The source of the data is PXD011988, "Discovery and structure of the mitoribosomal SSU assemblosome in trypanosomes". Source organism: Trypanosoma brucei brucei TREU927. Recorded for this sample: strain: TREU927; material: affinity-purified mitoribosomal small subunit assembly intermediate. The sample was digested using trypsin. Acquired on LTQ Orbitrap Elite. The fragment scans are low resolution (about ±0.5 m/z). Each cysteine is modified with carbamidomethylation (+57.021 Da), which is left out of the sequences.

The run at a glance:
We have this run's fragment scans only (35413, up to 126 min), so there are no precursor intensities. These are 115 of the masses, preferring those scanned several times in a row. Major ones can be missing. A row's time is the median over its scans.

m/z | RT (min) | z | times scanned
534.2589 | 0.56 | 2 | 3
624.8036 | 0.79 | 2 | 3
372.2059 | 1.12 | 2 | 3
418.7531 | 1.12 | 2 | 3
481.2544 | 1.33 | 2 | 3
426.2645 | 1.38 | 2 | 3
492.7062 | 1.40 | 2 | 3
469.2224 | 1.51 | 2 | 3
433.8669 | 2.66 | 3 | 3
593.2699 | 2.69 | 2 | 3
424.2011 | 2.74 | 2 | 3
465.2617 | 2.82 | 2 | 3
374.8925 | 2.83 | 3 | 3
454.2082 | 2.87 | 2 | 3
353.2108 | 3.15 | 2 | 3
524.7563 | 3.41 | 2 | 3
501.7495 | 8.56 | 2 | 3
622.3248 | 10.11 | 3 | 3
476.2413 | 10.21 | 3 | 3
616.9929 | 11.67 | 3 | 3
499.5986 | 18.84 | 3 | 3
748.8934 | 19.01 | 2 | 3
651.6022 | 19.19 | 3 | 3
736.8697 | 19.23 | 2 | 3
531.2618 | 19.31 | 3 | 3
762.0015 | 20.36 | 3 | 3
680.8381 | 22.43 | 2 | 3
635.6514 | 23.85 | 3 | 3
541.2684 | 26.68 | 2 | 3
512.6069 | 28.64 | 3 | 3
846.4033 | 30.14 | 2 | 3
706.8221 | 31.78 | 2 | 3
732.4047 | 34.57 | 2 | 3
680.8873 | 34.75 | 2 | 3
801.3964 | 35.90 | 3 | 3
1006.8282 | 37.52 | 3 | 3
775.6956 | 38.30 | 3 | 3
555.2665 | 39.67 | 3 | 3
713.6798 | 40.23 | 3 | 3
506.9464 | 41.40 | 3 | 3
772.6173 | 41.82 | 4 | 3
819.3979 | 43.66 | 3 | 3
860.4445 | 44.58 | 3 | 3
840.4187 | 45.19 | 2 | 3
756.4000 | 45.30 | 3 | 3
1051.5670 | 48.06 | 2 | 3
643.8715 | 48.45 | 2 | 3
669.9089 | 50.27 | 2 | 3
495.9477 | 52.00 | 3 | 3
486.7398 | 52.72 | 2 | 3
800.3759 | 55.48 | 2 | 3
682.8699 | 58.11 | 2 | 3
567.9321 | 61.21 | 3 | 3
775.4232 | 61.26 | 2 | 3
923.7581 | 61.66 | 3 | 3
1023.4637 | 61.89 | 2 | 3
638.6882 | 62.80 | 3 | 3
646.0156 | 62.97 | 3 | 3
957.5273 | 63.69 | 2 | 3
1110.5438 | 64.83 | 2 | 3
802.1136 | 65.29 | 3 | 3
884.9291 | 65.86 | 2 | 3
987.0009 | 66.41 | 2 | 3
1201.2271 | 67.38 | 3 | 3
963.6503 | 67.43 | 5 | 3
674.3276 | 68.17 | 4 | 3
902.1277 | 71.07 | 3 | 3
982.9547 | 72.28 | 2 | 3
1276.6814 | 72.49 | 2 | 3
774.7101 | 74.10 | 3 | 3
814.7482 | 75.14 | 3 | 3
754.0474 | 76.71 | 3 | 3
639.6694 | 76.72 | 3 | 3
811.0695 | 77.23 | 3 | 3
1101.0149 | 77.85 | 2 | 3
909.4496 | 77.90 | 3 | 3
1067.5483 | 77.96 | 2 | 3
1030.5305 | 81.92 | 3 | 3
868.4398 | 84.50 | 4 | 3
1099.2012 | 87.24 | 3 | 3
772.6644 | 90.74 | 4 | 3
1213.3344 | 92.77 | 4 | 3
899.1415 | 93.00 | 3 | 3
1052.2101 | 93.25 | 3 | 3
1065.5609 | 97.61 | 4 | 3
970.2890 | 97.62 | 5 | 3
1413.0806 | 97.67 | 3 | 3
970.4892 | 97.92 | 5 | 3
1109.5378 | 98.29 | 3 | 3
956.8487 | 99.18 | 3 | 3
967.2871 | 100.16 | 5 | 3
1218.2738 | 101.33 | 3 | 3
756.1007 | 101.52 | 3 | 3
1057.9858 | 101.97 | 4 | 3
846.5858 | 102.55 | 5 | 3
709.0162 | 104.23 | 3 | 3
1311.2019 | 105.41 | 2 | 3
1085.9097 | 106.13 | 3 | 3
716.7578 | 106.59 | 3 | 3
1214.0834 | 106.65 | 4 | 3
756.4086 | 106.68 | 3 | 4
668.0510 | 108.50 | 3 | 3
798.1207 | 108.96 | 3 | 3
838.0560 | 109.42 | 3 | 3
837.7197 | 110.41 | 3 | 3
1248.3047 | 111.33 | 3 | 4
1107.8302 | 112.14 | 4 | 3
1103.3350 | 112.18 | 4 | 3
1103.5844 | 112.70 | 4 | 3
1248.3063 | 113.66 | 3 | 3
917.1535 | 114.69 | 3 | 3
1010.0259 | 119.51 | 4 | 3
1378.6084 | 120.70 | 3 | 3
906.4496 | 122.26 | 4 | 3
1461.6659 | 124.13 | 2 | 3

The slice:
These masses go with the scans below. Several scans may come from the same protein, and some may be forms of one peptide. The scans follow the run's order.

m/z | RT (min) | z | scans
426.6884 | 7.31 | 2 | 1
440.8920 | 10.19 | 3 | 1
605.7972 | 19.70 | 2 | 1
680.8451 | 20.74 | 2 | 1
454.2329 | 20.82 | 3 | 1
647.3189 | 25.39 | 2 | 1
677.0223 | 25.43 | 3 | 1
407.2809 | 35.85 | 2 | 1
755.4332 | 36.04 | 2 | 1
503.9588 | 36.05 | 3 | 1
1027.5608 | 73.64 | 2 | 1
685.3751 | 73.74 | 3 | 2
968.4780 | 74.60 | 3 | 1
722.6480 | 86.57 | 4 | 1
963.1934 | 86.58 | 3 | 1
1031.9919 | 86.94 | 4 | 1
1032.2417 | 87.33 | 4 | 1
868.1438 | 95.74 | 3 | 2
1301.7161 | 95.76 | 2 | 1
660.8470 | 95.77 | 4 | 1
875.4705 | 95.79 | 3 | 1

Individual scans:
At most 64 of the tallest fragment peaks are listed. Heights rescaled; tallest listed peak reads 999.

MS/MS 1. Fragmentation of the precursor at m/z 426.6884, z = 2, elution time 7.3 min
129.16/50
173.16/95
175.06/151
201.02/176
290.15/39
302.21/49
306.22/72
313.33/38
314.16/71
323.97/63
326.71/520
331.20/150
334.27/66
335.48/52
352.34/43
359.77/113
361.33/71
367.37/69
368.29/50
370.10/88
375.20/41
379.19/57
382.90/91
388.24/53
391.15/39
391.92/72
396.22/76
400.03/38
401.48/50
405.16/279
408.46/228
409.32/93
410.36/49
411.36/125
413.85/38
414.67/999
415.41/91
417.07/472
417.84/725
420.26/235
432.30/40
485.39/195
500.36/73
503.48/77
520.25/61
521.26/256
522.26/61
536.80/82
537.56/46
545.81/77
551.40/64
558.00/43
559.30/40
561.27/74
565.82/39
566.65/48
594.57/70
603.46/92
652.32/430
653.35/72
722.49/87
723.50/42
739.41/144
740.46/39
Peak labels: {"417.84": "prec-H2O++", "326.71": "y5++", "652.32": "y5", "521.26": "y4", "201.02": "b2", "175.06": "y1", "739.41": "y6", "173.16": "a2", "370.10": "y6++", "653.35": "y5 iso1", "314.16": "b3-H2O", "522.26": "y4 iso1", "740.46": "y6 iso1", "290.15": "y2"}
Match: LSMCADR
Posterior probability: 99%
Protein: Uncharacterized protein (Tb05.6E7.850, Q57U79)

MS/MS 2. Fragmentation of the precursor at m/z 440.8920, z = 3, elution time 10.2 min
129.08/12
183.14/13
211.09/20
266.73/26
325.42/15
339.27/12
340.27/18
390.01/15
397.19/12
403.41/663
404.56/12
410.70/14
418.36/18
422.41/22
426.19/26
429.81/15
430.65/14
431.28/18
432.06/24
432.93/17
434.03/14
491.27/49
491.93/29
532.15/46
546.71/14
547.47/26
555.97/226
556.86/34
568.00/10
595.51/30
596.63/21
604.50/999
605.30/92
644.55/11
Peak labels: {"604.50": "y10++", "403.41": "y10+++", "555.97": "y9++", "491.27": "y8++", "532.15": "y4", "266.73": "y4++"}
Match: LPESSFKPQCK
Posterior probability: 99%
Protein: Uncharacterized protein (Tb05.6E7.850, Q57U79)

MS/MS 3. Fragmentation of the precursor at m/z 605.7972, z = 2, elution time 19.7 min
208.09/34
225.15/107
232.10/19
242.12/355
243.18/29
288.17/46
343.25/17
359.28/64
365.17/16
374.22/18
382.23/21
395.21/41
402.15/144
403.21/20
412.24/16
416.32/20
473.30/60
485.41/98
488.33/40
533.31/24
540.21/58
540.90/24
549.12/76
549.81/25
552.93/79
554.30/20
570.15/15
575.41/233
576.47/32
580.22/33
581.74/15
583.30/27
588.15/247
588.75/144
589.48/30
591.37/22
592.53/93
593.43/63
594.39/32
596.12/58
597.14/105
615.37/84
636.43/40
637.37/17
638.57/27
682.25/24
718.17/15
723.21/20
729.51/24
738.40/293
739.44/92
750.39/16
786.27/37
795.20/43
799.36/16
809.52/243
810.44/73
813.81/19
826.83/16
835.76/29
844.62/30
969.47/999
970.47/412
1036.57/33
Peak labels: {"969.47": "y8", "970.47": "y8 iso1", "242.12": "b2", "738.40": "y6", "809.52": "y7", "575.41": "y5", "402.15": "b3", "225.15": "b2-NH3", "597.14": "prec-H2O++", "485.41": "y8++", "739.44": "y6 iso1", "810.44": "y7 iso1", "359.28": "y3", "473.30": "b4", "488.33": "y4", "636.43": "b5", "1036.57": "b9", "576.47": "y5 iso1", "403.21": "b3 iso1", "637.37": "b5 iso1"}
Match: LQCAYSEALR
Posterior probability: 99%
Protein: Uncharacterized protein (Tb05.6E7.850, Q57U79)

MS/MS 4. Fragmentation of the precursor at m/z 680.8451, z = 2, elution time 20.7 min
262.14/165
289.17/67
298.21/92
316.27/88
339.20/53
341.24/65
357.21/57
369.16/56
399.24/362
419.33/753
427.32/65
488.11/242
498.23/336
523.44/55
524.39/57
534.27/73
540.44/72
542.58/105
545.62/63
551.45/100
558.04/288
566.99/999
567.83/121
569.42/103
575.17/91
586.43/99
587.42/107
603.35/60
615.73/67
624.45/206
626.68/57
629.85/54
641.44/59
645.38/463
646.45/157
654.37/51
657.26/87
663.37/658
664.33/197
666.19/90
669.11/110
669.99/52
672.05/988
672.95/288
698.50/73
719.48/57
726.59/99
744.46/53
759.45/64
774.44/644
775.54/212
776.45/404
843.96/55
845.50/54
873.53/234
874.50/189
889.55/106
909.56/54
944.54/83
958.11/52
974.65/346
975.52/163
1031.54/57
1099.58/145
Peak labels: {"566.99": "y10++", "672.05": "prec-H2O++", "774.44": "y6", "645.38": "y5", "399.24": "y3", "974.65": "y8", "498.23": "y4", "488.11": "y8++ or b5", "873.53": "y7", "775.54": "y6 iso1", "624.45": "y11++", "262.14": "y2", "975.52": "y8 iso1", "646.45": "y5 iso1", "1099.58": "b10", "587.42": "b6", "569.42": "b6-H2O", "298.21": "b3-H2O", "316.27": "b3", "944.54": "b9-H2O", "698.50": "b7-H2O", "369.16": "b4-H2O", "523.44": "y9++", "845.50": "b8-H2O"}
Match: LDSATVEFVHSR
Posterior probability: 99%
Protein: Uncharacterized protein (Tb05.6E7.850, Q57U79)

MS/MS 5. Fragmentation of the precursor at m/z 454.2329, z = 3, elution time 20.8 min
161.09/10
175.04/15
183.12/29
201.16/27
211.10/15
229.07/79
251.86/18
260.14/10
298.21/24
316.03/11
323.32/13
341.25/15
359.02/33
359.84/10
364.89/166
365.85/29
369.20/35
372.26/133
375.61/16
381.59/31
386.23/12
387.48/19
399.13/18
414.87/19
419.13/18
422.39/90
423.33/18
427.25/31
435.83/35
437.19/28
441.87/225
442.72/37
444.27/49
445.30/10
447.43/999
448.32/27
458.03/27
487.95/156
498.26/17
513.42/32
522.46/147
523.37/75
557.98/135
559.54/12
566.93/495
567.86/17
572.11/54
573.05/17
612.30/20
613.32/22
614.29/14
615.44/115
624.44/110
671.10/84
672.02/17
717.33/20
Peak labels: {"566.93": "y10++", "487.95": "y8++", "557.98": "y10-H2O++", "615.44": "y11-H2O++", "624.44": "y11++", "229.07": "b2", "369.20": "b4-H2O", "437.19": "y7++", "201.16": "a2", "298.21": "b3-H2O"}
Match: LDSATVEFVHSR
Posterior probability: 99%
Protein: Uncharacterized protein (Tb05.6E7.850, Q57U79)

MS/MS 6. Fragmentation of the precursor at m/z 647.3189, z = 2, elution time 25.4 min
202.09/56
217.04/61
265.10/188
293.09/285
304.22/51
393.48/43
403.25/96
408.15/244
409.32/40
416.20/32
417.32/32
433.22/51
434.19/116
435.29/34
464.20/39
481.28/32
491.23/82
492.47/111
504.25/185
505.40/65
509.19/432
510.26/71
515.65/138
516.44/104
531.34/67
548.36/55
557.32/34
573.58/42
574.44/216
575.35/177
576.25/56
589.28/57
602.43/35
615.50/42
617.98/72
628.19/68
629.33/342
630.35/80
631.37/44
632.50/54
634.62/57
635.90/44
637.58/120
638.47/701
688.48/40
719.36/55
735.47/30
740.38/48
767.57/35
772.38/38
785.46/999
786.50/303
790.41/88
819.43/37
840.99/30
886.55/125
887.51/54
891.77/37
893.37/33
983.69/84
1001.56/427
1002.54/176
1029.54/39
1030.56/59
Peak labels: {"785.46": "y7", "638.47": "prec-H2O++", "509.19": "b4", "1001.56": "y9", "786.50": "y7 iso1", "293.09": "b2", "408.15": "b3", "265.10": "a2", "504.25": "y4", "575.35": "y5", "1002.54": "y9 iso1", "886.55": "y8", "492.47": "y9-H2O++", "403.25": "y3", "790.41": "b7", "491.23": "b4-H2O", "510.26": "b4 iso1", "505.40": "y4 iso1", "576.25": "y5 iso1", "719.36": "b6", "887.51": "y8 iso1", "304.22": "y2", "409.32": "b3 iso1", "688.48": "y6", "772.38": "b7-H2O", "557.32": "y5-H2O", "481.28": "a4"}
Match: YEDTPLATVER
Posterior probability: 99%
Protein: Uncharacterized protein (Tb05.6E7.850, Q57U79)

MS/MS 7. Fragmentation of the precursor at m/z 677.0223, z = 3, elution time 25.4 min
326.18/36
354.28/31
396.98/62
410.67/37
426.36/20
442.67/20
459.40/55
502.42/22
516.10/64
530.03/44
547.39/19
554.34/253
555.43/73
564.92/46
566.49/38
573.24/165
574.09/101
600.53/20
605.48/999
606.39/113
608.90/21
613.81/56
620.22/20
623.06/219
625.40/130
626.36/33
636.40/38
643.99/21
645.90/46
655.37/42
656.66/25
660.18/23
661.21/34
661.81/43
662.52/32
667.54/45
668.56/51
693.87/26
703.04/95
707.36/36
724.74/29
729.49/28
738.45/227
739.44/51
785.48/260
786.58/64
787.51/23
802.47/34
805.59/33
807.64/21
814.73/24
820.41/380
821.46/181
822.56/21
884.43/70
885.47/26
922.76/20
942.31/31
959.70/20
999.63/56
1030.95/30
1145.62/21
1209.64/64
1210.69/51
Peak labels: {"605.48": "y12++", "820.41": "b8", "785.48": "y8", "554.34": "y6", "738.45": "b14++", "623.06": "b12++", "821.46": "b8 iso1", "573.24": "b11++", "625.40": "y7", "703.04": "b13++", "555.43": "y6 iso1", "884.43": "y9", "786.58": "y8 iso1", "1209.64": "y12", "999.63": "y10", "1210.69": "y12 iso1", "661.81": "y13++", "636.40": "b6", "707.36": "b7", "802.47": "b8-H2O", "626.36": "y7 iso1", "885.47": "y9 iso1", "1145.62": "b11"}
Match: DASKPHAIPLDVCAPPGGVK
Posterior probability: 99%
Protein: Uncharacterized protein (Tb05.6E7.850, Q57U79)

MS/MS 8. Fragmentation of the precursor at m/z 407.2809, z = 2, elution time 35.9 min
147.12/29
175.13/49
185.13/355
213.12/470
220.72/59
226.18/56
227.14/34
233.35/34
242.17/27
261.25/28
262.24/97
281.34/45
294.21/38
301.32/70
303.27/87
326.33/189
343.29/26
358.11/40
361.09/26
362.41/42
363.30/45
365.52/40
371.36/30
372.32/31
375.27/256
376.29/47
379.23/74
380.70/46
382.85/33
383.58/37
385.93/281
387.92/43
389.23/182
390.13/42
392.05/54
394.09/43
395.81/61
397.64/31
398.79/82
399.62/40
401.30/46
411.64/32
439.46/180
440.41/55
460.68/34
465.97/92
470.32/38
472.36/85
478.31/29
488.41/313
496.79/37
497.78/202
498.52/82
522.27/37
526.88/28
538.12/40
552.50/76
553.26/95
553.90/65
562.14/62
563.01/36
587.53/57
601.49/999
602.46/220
Peak labels: {"601.49": "y5", "213.12": "b2", "185.13": "a2", "488.41": "y4", "375.27": "y3", "602.46": "y5 iso1", "326.33": "b3", "439.46": "b4", "262.24": "y2", "552.50": "b5", "440.41": "b4 iso1", "175.13": "y1", "376.29": "y3 iso1"}
Match: VLLLLSR
Posterior probability: 99%
Protein: Uncharacterized protein (Tb05.6E7.850, Q57U79)

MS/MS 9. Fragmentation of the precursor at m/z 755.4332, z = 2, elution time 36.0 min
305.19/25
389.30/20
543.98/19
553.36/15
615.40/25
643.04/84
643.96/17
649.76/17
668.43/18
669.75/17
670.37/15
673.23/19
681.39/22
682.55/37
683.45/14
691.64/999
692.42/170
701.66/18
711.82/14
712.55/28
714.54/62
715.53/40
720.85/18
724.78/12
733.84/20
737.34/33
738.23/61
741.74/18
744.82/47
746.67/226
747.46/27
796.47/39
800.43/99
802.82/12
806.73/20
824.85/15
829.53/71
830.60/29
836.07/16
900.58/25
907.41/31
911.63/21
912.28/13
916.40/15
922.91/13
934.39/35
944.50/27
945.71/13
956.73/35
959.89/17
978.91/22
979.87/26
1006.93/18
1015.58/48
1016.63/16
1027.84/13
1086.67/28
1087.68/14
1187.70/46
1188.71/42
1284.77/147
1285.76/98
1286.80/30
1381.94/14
Peak labels: {"691.64": "y13++", "746.67": "prec-H2O++", "1284.77": "y12", "1285.76": "y12 iso1", "643.04": "y12++", "829.53": "y7", "714.54": "y6", "1015.58": "y9", "1187.70": "y11", "1188.71": "y11 iso1", "796.47": "b8", "830.60": "y7 iso1", "1086.67": "y10", "944.50": "y8", "615.40": "y5", "305.19": "b3-H2O", "681.39": "b7", "389.30": "y3", "1016.63": "y9 iso1", "1087.68": "y10 iso1"}
Match: KPPTAADDVLLLTR
Posterior probability: 99%
Protein: Uncharacterized protein (Tb05.6E7.850, Q57U79)

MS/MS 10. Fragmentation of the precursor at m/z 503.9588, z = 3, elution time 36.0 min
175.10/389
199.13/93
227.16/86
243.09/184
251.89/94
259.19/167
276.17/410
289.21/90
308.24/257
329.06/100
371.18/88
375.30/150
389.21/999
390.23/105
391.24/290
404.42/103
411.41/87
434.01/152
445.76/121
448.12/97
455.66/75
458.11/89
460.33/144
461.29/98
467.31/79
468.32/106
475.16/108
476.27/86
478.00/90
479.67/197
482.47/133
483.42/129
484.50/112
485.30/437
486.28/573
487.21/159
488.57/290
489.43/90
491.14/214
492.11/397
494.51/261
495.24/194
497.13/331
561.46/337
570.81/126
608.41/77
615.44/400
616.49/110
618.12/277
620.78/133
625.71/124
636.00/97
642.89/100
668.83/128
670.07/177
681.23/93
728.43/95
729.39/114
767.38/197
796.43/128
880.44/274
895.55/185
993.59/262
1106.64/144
Same neutral mass as scan 9, in a different charge state and at about the same time. Shared peaks include that scan's b8, y3, y5 and y12++.
Peak labels: {"389.21": "y3", "485.30": "y4-NH3", "276.17": "y2", "615.44": "y5", "175.10": "y1", "561.46": "b11++", "618.12": "b12++", "308.24": "y5++", "495.24": "b5", "895.55": "b9", "668.83": "b13++", "796.43": "b8", "616.49": "y5 iso1", "390.23": "y3 iso1", "642.89": "y12++", "251.89": "y4++", "467.31": "a5"}
Match: KPPTAADDVLLLTR
Posterior probability: 99%
Protein: Uncharacterized protein (Tb05.6E7.850, Q57U79)

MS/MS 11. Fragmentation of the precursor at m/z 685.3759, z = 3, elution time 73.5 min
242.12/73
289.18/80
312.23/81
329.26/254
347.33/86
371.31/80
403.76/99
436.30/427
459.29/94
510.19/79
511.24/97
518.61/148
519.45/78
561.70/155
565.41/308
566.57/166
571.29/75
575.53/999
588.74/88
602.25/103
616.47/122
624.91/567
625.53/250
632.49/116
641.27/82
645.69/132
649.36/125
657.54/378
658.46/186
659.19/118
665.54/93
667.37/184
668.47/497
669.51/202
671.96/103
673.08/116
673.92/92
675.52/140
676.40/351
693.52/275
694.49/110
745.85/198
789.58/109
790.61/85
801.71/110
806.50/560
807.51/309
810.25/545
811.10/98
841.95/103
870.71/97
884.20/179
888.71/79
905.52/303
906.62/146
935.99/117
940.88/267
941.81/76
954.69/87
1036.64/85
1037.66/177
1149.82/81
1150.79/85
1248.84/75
Peak labels: {"575.53": "b11++", "624.91": "b12++", "806.50": "y6", "810.25": "b15++", "436.30": "y3", "676.40": "y5-NH3", "807.51": "y6 iso1", "565.41": "y4", "905.52": "y7", "693.52": "y5", "940.88": "b17++", "561.70": "y14+++", "906.62": "y7 iso1", "659.19": "y11++", "694.49": "y5 iso1", "403.76": "y6++", "347.33": "y5++", "1036.64": "b10", "1149.82": "b11", "289.18": "y2", "1248.84": "b12"}
Match: ALSTVHEALNIVLQEFNR
Posterior probability: 90%
Protein: Uncharacterized protein (Tb05.6E7.850, Q57U79)

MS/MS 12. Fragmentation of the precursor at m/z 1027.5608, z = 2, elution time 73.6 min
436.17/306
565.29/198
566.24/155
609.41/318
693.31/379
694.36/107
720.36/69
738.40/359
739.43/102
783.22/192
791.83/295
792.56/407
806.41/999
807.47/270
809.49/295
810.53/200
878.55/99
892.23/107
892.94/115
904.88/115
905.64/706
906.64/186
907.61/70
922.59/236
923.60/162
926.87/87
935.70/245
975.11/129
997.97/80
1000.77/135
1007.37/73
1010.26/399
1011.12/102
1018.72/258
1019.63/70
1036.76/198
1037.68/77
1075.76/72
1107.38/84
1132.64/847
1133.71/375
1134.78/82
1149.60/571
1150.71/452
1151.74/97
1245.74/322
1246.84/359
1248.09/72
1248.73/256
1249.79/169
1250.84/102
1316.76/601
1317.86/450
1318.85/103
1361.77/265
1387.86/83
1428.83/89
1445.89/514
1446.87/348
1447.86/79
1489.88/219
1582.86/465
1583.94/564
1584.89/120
Same neutral mass as scan 11, at another charge and at about the same time. The peaks in common include that scan's b11, b12, y3, y4, y5, y6 and y7.
Peak labels: {"806.41": "y6", "1132.64": "y9", "905.64": "y7", "1316.76": "y11", "1149.60": "b11", "1583.94": "y13 iso1", "1445.89": "y12", "1582.86": "y13", "1150.71": "b11 iso1", "1317.86": "y11 iso1", "693.31": "y5", "1133.71": "y9 iso1", "738.40": "b7", "1446.87": "y12 iso1", "1245.74": "y10", "609.41": "b6", "436.17": "y3", "809.49": "b8", "807.47": "y6 iso1", "1361.77": "b13", "1248.73": "b12", "935.70": "y16++", "922.59": "b9", "1489.88": "b14", "565.29": "y4", "906.64": "y7 iso1", "1249.79": "b12 iso1", "923.60": "b9 iso1", "694.36": "y5 iso1", "892.23": "y15++", "739.43": "b7 iso1", "1428.83": "y12-NH3", "720.36": "b7-H2O"}
Match: ALSTVHEALNIVLQEFNR
Posterior probability: 90%
Protein: Uncharacterized protein (Tb05.6E7.850, Q57U79)

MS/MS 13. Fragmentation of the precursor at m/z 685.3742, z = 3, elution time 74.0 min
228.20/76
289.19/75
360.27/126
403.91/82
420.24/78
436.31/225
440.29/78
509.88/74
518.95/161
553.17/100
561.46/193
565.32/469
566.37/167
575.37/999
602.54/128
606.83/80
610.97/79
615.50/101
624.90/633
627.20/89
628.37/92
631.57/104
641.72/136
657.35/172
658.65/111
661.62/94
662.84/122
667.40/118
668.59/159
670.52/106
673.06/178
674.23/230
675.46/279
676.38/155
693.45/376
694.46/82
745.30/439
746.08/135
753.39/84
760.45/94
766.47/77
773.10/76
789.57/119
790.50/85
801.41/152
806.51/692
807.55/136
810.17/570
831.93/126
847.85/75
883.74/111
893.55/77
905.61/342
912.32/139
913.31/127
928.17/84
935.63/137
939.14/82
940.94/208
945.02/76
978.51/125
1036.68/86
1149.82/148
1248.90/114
The same precursor as scan 11. Recurring here: scan 11's y2, y3, y4, y5, y6, y6++, y7 and y14+++.
Peak labels: {"575.37": "b11++", "806.51": "y6", "624.90": "b12++", "810.17": "b15++", "565.32": "y4", "745.30": "b14++", "693.45": "y5", "905.61": "y7", "436.31": "y3", "940.94": "b17++", "561.46": "y14+++", "566.37": "y4 iso1", "518.95": "b10++", "1149.82": "b11", "935.63": "y16++", "807.55": "y6 iso1", "1248.90": "b12", "883.74": "b16++", "1036.68": "b10", "403.91": "y6++", "694.46": "y5 iso1", "289.19": "y2"}
Match: ALSTVHEALNIVLQEFNR
Posterior probability: 99%
Protein: Uncharacterized protein (Tb05.6E7.850, Q57U79)

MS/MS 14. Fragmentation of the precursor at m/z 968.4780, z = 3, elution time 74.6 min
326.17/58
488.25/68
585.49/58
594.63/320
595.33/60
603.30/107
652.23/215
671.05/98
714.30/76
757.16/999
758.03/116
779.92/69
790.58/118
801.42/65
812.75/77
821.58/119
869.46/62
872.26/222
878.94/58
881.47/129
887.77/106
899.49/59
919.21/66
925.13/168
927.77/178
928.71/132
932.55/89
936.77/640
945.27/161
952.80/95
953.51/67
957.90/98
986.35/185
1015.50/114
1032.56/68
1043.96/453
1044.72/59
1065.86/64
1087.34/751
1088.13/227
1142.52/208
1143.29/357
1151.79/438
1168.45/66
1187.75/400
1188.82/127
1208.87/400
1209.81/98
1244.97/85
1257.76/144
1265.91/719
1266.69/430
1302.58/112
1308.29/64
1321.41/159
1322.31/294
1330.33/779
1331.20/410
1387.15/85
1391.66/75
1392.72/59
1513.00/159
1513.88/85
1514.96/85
Peak labels: {"757.16": "y12++", "1330.33": "y22++", "1087.34": "y18++", "1265.91": "y21++", "936.77": "y15++", "1043.96": "y17++", "1187.75": "y9", "1208.87": "y20++", "594.63": "y9++", "872.26": "y14++", "986.35": "y16++", "927.77": "y7", "925.13": "y23+++", "1321.41": "y22-H2O++", "1513.00": "y12", "928.71": "y7 iso1", "1188.82": "y9 iso1", "821.58": "y13++", "790.58": "y6", "1015.50": "b9-NH3", "1302.58": "y10", "603.30": "b5", "1387.15": "y23++", "1513.88": "y12 iso1", "812.75": "y13-H2O++", "714.30": "b6-NH3", "1391.66": "b12", "488.25": "b4", "1032.56": "b9", "1392.72": "b12 iso1"}
Match: MIENDQSDVETEPLDPYHLYILLR
Posterior probability: 99%
Protein: Uncharacterized protein (Tb05.6E7.850, Q57U79)

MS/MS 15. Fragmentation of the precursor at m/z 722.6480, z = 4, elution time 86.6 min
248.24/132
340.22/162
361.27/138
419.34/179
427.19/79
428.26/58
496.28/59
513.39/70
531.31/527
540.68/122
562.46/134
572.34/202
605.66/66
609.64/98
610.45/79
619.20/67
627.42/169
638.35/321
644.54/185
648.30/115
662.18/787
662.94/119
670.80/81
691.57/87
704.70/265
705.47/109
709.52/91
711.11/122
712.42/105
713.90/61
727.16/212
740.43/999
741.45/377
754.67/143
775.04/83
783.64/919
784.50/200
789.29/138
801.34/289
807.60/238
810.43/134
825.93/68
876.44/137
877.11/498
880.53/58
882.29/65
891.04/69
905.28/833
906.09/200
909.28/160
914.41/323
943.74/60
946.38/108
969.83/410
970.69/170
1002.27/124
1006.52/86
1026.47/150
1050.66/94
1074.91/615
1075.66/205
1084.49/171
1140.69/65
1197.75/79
Peak labels: {"740.43": "b6", "783.64": "y14++", "905.28": "y16++", "662.18": "y12++ or b11++", "1074.91": "y19++", "969.83": "y17++", "741.45": "b6 iso1", "727.16": "y13++", "572.34": "y5", "419.34": "b7++", "627.42": "b5", "1026.47": "y18++", "754.67": "y20+++", "876.44": "y15++", "810.43": "y7", "562.46": "y10++", "712.42": "a6", "709.52": "y6 or b12-H2O++", "619.20": "y11++", "496.28": "b4-H2O"}
Match: ERVELLPLEGWIESLDVVTHPLTNK
Posterior probability: 90%
Protein: Uncharacterized protein (Tb05.6E7.850, Q57U79)

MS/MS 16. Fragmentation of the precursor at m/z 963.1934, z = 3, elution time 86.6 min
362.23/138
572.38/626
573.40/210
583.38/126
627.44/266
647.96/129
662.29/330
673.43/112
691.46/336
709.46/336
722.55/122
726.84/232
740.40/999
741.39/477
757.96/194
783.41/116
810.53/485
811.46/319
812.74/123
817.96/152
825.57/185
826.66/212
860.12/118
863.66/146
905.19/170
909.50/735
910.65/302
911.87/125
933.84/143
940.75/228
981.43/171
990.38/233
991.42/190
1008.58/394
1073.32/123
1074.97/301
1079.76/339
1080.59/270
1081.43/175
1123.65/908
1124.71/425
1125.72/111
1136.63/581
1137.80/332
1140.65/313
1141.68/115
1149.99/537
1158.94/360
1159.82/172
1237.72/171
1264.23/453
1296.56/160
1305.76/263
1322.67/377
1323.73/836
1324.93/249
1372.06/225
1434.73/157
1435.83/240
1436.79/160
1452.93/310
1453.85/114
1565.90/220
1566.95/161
The same neutral mass as scan 15, at another charge and at about the same time. The peaks in common include that scan's b5, b6, y5, y7, y13++, y16++ and y19++.
Peak labels: {"740.40": "b6", "1123.65": "y10", "1323.73": "y12", "909.50": "y8", "572.38": "y5", "1136.63": "b10", "810.53": "y7", "741.39": "b6 iso1", "1124.71": "y10 iso1", "1008.58": "y9", "1322.67": "b11", "1158.94": "b20++", "1079.76": "b9", "709.46": "y6", "1137.80": "b10 iso1", "662.29": "y12++", "811.46": "y7 iso1", "1452.93": "y13", "910.65": "y8 iso1", "1074.97": "y19++", "1080.59": "b9 iso1", "627.44": "b5", "1435.83": "b12", "990.38": "b17++", "726.84": "y13++", "940.75": "b16++", "1565.90": "y14", "826.66": "b14++", "573.40": "y5 iso1", "905.19": "y16++", "1566.95": "y14 iso1", "1436.79": "b12 iso1", "362.23": "y3", "783.41": "y14++ or b13++", "1453.85": "y13 iso1"}
Match: ERVELLPLEGWIESLDVVTHPLTNK
Posterior probability: 99%
Protein: Uncharacterized protein (Tb05.6E7.850, Q57U79)

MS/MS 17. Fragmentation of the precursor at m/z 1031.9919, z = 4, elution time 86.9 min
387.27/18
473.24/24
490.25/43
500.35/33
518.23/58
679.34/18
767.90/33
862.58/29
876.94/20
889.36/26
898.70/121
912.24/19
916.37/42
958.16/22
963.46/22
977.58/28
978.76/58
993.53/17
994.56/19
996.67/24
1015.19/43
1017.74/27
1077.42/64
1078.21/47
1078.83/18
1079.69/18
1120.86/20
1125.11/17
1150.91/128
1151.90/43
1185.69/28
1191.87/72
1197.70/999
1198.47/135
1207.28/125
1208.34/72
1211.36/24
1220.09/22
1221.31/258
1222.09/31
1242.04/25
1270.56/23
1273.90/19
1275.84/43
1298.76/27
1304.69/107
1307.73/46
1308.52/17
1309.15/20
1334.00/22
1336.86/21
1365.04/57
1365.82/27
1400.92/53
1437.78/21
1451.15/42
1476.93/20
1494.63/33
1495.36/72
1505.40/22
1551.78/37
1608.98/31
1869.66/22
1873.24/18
Peak labels: {"1197.70": "y32+++ or a11", "1221.31": "y33+++", "1150.91": "y20++", "1207.28": "y21++", "1304.69": "y35+++", "518.23": "b5-H2O", "996.67": "y27+++", "963.46": "y9"}
Match: TLSYAPNYDLSTADTVIFSNMVLEELHHVDEASATDR
Posterior probability: 85%
Protein: Uncharacterized protein (Tb05.6E7.850, Q57U79)

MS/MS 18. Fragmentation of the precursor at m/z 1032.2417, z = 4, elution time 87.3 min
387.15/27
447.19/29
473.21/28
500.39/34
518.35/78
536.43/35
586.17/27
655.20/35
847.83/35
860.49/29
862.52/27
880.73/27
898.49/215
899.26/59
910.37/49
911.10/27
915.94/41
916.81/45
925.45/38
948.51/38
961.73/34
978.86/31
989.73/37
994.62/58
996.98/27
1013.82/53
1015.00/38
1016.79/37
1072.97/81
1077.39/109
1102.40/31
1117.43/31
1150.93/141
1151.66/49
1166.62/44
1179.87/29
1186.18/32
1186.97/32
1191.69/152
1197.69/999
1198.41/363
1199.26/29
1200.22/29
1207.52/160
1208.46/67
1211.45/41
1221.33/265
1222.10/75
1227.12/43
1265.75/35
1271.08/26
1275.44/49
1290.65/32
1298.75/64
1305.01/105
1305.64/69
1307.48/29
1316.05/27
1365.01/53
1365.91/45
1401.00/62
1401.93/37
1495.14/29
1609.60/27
Relative to scan 17, this peptide measures about 1.00 Da heavier. The peaks in common include that scan's y20++, y33+++ and y35+++.
Peak labels: {"1197.69": "y32+++", "1198.41": "y21-H2O++", "1221.33": "y33+++", "1207.52": "y21++ or b11-H2O", "1191.69": "y32-H2O+++", "1150.93": "y20++", "1077.39": "y19++", "1305.01": "y35+++", "1072.97": "y29+++", "518.35": "b5-H2O", "910.37": "b8", "536.43": "b5", "447.19": "b4-H2O"}
Match: TLSYAPNYDLSTADTVIFSN(deam)MVLEELHHVDEASATDR
Posterior probability: 65%
Next best: TLSYAPNYDLSTADTVIFSNMVLEELHHVDEASATDR at M+1 (20%)
A deamidated peptide is hard to tell from a heavier isotope of the unmodified one.
Protein: Uncharacterized protein (Tb05.6E7.850, Q57U79)

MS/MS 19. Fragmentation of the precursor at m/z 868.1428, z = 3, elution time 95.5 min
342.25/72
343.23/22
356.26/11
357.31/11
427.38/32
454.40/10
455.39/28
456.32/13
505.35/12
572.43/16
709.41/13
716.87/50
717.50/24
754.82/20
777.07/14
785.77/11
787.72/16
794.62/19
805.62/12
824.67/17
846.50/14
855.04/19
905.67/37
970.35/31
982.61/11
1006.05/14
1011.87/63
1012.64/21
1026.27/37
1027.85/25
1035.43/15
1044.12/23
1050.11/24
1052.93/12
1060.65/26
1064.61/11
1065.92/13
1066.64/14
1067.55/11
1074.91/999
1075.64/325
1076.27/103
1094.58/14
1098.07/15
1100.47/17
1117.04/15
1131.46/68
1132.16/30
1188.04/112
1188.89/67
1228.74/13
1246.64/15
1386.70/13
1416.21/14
Compared with scan 16, this peptide measures about 285.15 Da lighter. Recurring here: scan 16's y19++. Shifted by that mass: scan 16's b5 to 342.25 (b3 here), b6 to 455.39 (b4 here).
Peak labels: {"1074.91": "y19++", "1188.04": "y21++", "342.25": "b3", "1131.46": "y20++", "716.87": "y19+++", "1026.27": "y18++", "427.38": "a4", "455.39": "b4", "754.82": "y20+++"}
Match: VELLPLEGWIESLDVVTHPLTNK
Posterior probability: 90%
Protein: Uncharacterized protein (Tb05.6E7.850, Q57U79)

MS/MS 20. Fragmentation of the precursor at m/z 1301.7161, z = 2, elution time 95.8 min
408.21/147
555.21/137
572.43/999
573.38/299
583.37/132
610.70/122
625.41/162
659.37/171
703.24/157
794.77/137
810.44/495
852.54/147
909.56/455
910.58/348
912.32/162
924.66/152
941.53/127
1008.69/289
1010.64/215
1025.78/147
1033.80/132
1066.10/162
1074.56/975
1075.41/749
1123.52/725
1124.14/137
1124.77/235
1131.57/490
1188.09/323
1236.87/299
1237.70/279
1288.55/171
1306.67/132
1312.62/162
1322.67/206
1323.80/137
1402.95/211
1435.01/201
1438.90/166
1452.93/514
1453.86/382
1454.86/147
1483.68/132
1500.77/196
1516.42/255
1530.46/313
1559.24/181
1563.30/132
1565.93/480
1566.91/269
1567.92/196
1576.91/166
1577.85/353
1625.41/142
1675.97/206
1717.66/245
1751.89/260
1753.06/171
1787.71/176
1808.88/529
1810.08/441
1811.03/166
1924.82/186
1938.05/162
Same neutral mass as scan 19, at another charge and at about the same time. The peaks in common include scan 19's y19++, y20++ and y21++.
Peak labels: {"572.43": "y5", "1074.56": "y19++", "1123.52": "y10", "1808.88": "y16", "1452.93": "y13", "810.44": "y7", "1131.57": "y20++", "1565.93": "y14", "909.56": "y8", "1453.86": "y13 iso1", "1188.09": "y21++", "573.38": "y5 iso1", "1236.87": "y11", "1008.69": "y9", "1237.70": "y11 iso1", "1566.91": "y14 iso1", "1751.89": "y15", "1675.97": "b15-H2O", "1753.06": "y15 iso1", "1576.91": "b14-H2O", "1938.05": "y17", "794.77": "b7", "1306.67": "y12-NH3"}
Match: VELLPLEGWIESLDVVTHPLTNK
Posterior probability: 90%
Protein: Uncharacterized protein (Tb05.6E7.850, Q57U79)

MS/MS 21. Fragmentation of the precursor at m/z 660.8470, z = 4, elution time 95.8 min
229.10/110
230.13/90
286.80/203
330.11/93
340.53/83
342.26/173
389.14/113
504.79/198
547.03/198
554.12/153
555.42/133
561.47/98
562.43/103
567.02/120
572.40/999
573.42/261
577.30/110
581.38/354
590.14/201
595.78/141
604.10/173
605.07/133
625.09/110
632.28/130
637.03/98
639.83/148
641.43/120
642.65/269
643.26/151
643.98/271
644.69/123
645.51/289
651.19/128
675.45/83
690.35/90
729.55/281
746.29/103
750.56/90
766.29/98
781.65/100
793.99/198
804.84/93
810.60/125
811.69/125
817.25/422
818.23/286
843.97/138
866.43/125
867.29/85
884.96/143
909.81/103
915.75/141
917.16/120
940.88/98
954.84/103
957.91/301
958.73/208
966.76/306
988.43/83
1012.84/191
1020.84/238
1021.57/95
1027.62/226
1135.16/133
Against scan 16, the neutral mass is about 247.20 Da lighter. Shared peaks include that scan's y5 and y7. Moved by the same mass, divided by the ion's charge: that scan's b16++ to 817.25 (b14++ here), b17++ to 866.43 (b15++ here).
Peak labels: {"572.40": "y5", "817.25": "b14++", "581.38": "y10++", "966.76": "b17++", "957.91": "b17-H2O++", "573.42": "y5 iso1", "342.26": "b3", "810.60": "y7", "866.43": "b15++", "229.10": "b2", "746.29": "y13++", "988.43": "y17++"}
Match: VELLPLEGWIESLDVVTHPLTNK with a potassium ion in place of a proton (+37.956 Da); the site is not settled
Posterior probability: 90%
Protein: Uncharacterized protein (Tb05.6E7.850, Q57U79)

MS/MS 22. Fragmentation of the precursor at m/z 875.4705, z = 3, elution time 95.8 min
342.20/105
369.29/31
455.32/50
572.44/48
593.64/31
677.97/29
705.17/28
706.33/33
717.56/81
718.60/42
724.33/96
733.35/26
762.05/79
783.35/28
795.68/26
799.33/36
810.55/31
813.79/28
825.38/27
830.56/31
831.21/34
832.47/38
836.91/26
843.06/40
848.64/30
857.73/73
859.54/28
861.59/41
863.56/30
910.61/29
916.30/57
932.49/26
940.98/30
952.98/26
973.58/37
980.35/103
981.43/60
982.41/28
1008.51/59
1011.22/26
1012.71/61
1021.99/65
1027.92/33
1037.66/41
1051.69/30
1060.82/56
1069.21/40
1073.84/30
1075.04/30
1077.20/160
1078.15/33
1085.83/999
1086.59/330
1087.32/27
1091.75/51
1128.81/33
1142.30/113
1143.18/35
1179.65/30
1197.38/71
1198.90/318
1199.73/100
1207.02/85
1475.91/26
Peak labels: {"1085.83": "y19++", "1198.90": "y21++", "1142.30": "y20++", "342.20": "b3", "980.35": "y17++", "724.33": "y19+++", "1008.51": "y9", "916.30": "y16++", "455.32": "b4", "572.44": "y5", "1037.66": "b9", "810.55": "y7"}
Match: VELLPLEGWIESLDVVTHPLTNK with a sodium ion in place of a proton (+21.982 Da); the site is not settled
Posterior probability: 40%
Protein: Uncharacterized protein (Tb05.6E7.850, Q57U79), if the peptide is right

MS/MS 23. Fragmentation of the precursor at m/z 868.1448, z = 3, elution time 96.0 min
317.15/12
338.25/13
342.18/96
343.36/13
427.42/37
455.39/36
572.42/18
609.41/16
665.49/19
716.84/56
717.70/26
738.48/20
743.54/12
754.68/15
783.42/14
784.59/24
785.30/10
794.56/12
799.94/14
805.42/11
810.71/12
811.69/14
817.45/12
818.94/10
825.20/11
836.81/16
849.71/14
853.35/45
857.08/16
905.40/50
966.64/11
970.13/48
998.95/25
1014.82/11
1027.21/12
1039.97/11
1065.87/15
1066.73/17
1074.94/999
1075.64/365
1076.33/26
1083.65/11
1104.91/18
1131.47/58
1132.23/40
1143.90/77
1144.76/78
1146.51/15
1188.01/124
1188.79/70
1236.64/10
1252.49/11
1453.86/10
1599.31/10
Same neutral mass as scan 20, at another charge and at about the same time. Shared peaks include scan 20's y19++, y20++ and y21++.
Peak labels: {"1074.94": "y19++", "1188.01": "y21++", "342.18": "b3", "1131.47": "y20++", "716.84": "y19+++", "905.40": "y16++", "427.42": "a4", "455.39": "b4"}
Match: VELLPLEGWIESLDVVTHPLTNK
Posterior probability: 90%
Protein: Uncharacterized protein (Tb05.6E7.850, Q57U79)

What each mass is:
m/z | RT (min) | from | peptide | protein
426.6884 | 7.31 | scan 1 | LSMCADR | Tb05.6E7.850
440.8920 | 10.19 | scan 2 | LPESSFKPQCK | Tb05.6E7.850
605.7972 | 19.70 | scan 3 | LQCAYSEALR | Tb05.6E7.850
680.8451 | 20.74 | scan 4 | LDSATVEFVHSR | Tb05.6E7.850
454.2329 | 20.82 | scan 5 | LDSATVEFVHSR | Tb05.6E7.850
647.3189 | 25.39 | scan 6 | YEDTPLATVER | Tb05.6E7.850
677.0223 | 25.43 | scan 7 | DASKPHAIPLDVCAPPGGVK | Tb05.6E7.850
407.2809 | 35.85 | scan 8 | VLLLLSR | Tb05.6E7.850
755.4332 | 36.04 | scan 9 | KPPTAADDVLLLTR | Tb05.6E7.850
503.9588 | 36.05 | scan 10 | KPPTAADDVLLLTR | Tb05.6E7.850
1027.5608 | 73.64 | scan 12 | ALSTVHEALNIVLQEFNR | Tb05.6E7.850
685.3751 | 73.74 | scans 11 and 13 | ALSTVHEALNIVLQEFNR | Tb05.6E7.850
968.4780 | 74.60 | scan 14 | MIENDQSDVETEPLDPYHLYILLR | Tb05.6E7.850
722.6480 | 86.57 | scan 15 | ERVELLPLEGWIESLDVVTHPLTNK | Tb05.6E7.850
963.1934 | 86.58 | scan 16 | ERVELLPLEGWIESLDVVTHPLTNK | Tb05.6E7.850
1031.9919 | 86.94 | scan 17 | TLSYAPNYDLSTADTVIFSNMVLEELHHVDEASATDR | Tb05.6E7.850
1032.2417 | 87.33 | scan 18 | TLSYAPNYDLSTADTVIFSN(deam)MVLEELHHVDEASATDR (uncertain) | Tb05.6E7.850
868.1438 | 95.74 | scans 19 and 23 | VELLPLEGWIESLDVVTHPLTNK | Tb05.6E7.850
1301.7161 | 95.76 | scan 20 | VELLPLEGWIESLDVVTHPLTNK | Tb05.6E7.850
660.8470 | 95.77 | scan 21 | VELLPLEGWIESLDVVTHPLTNK and a potassium ion in place of a proton (+37.956 Da), position not fixed by the fragments | Tb05.6E7.850
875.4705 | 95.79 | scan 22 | VELLPLEGWIESLDVVTHPLTNK plus a sodium ion in place of a proton (+21.982 Da), site not determined (only a guess) | Tb05.6E7.850, if the peptide is right

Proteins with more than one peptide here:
- Scans 1, 2, 3, 4, 5, 6, 7, 8, 9, 10, 11, 12, 13, 14, 15, 16, 17, 18, 19, 20, 21 and 23: 13 peptides of Uncharacterized protein (Tb05.6E7.850, Q57U79). These scans cover residues 176-196, 246-263, 269-293, 304-326, 335-358, 414-447, 477-513, 517-523 and 526-532 of its 731 residues. Scan 22 may belong here too.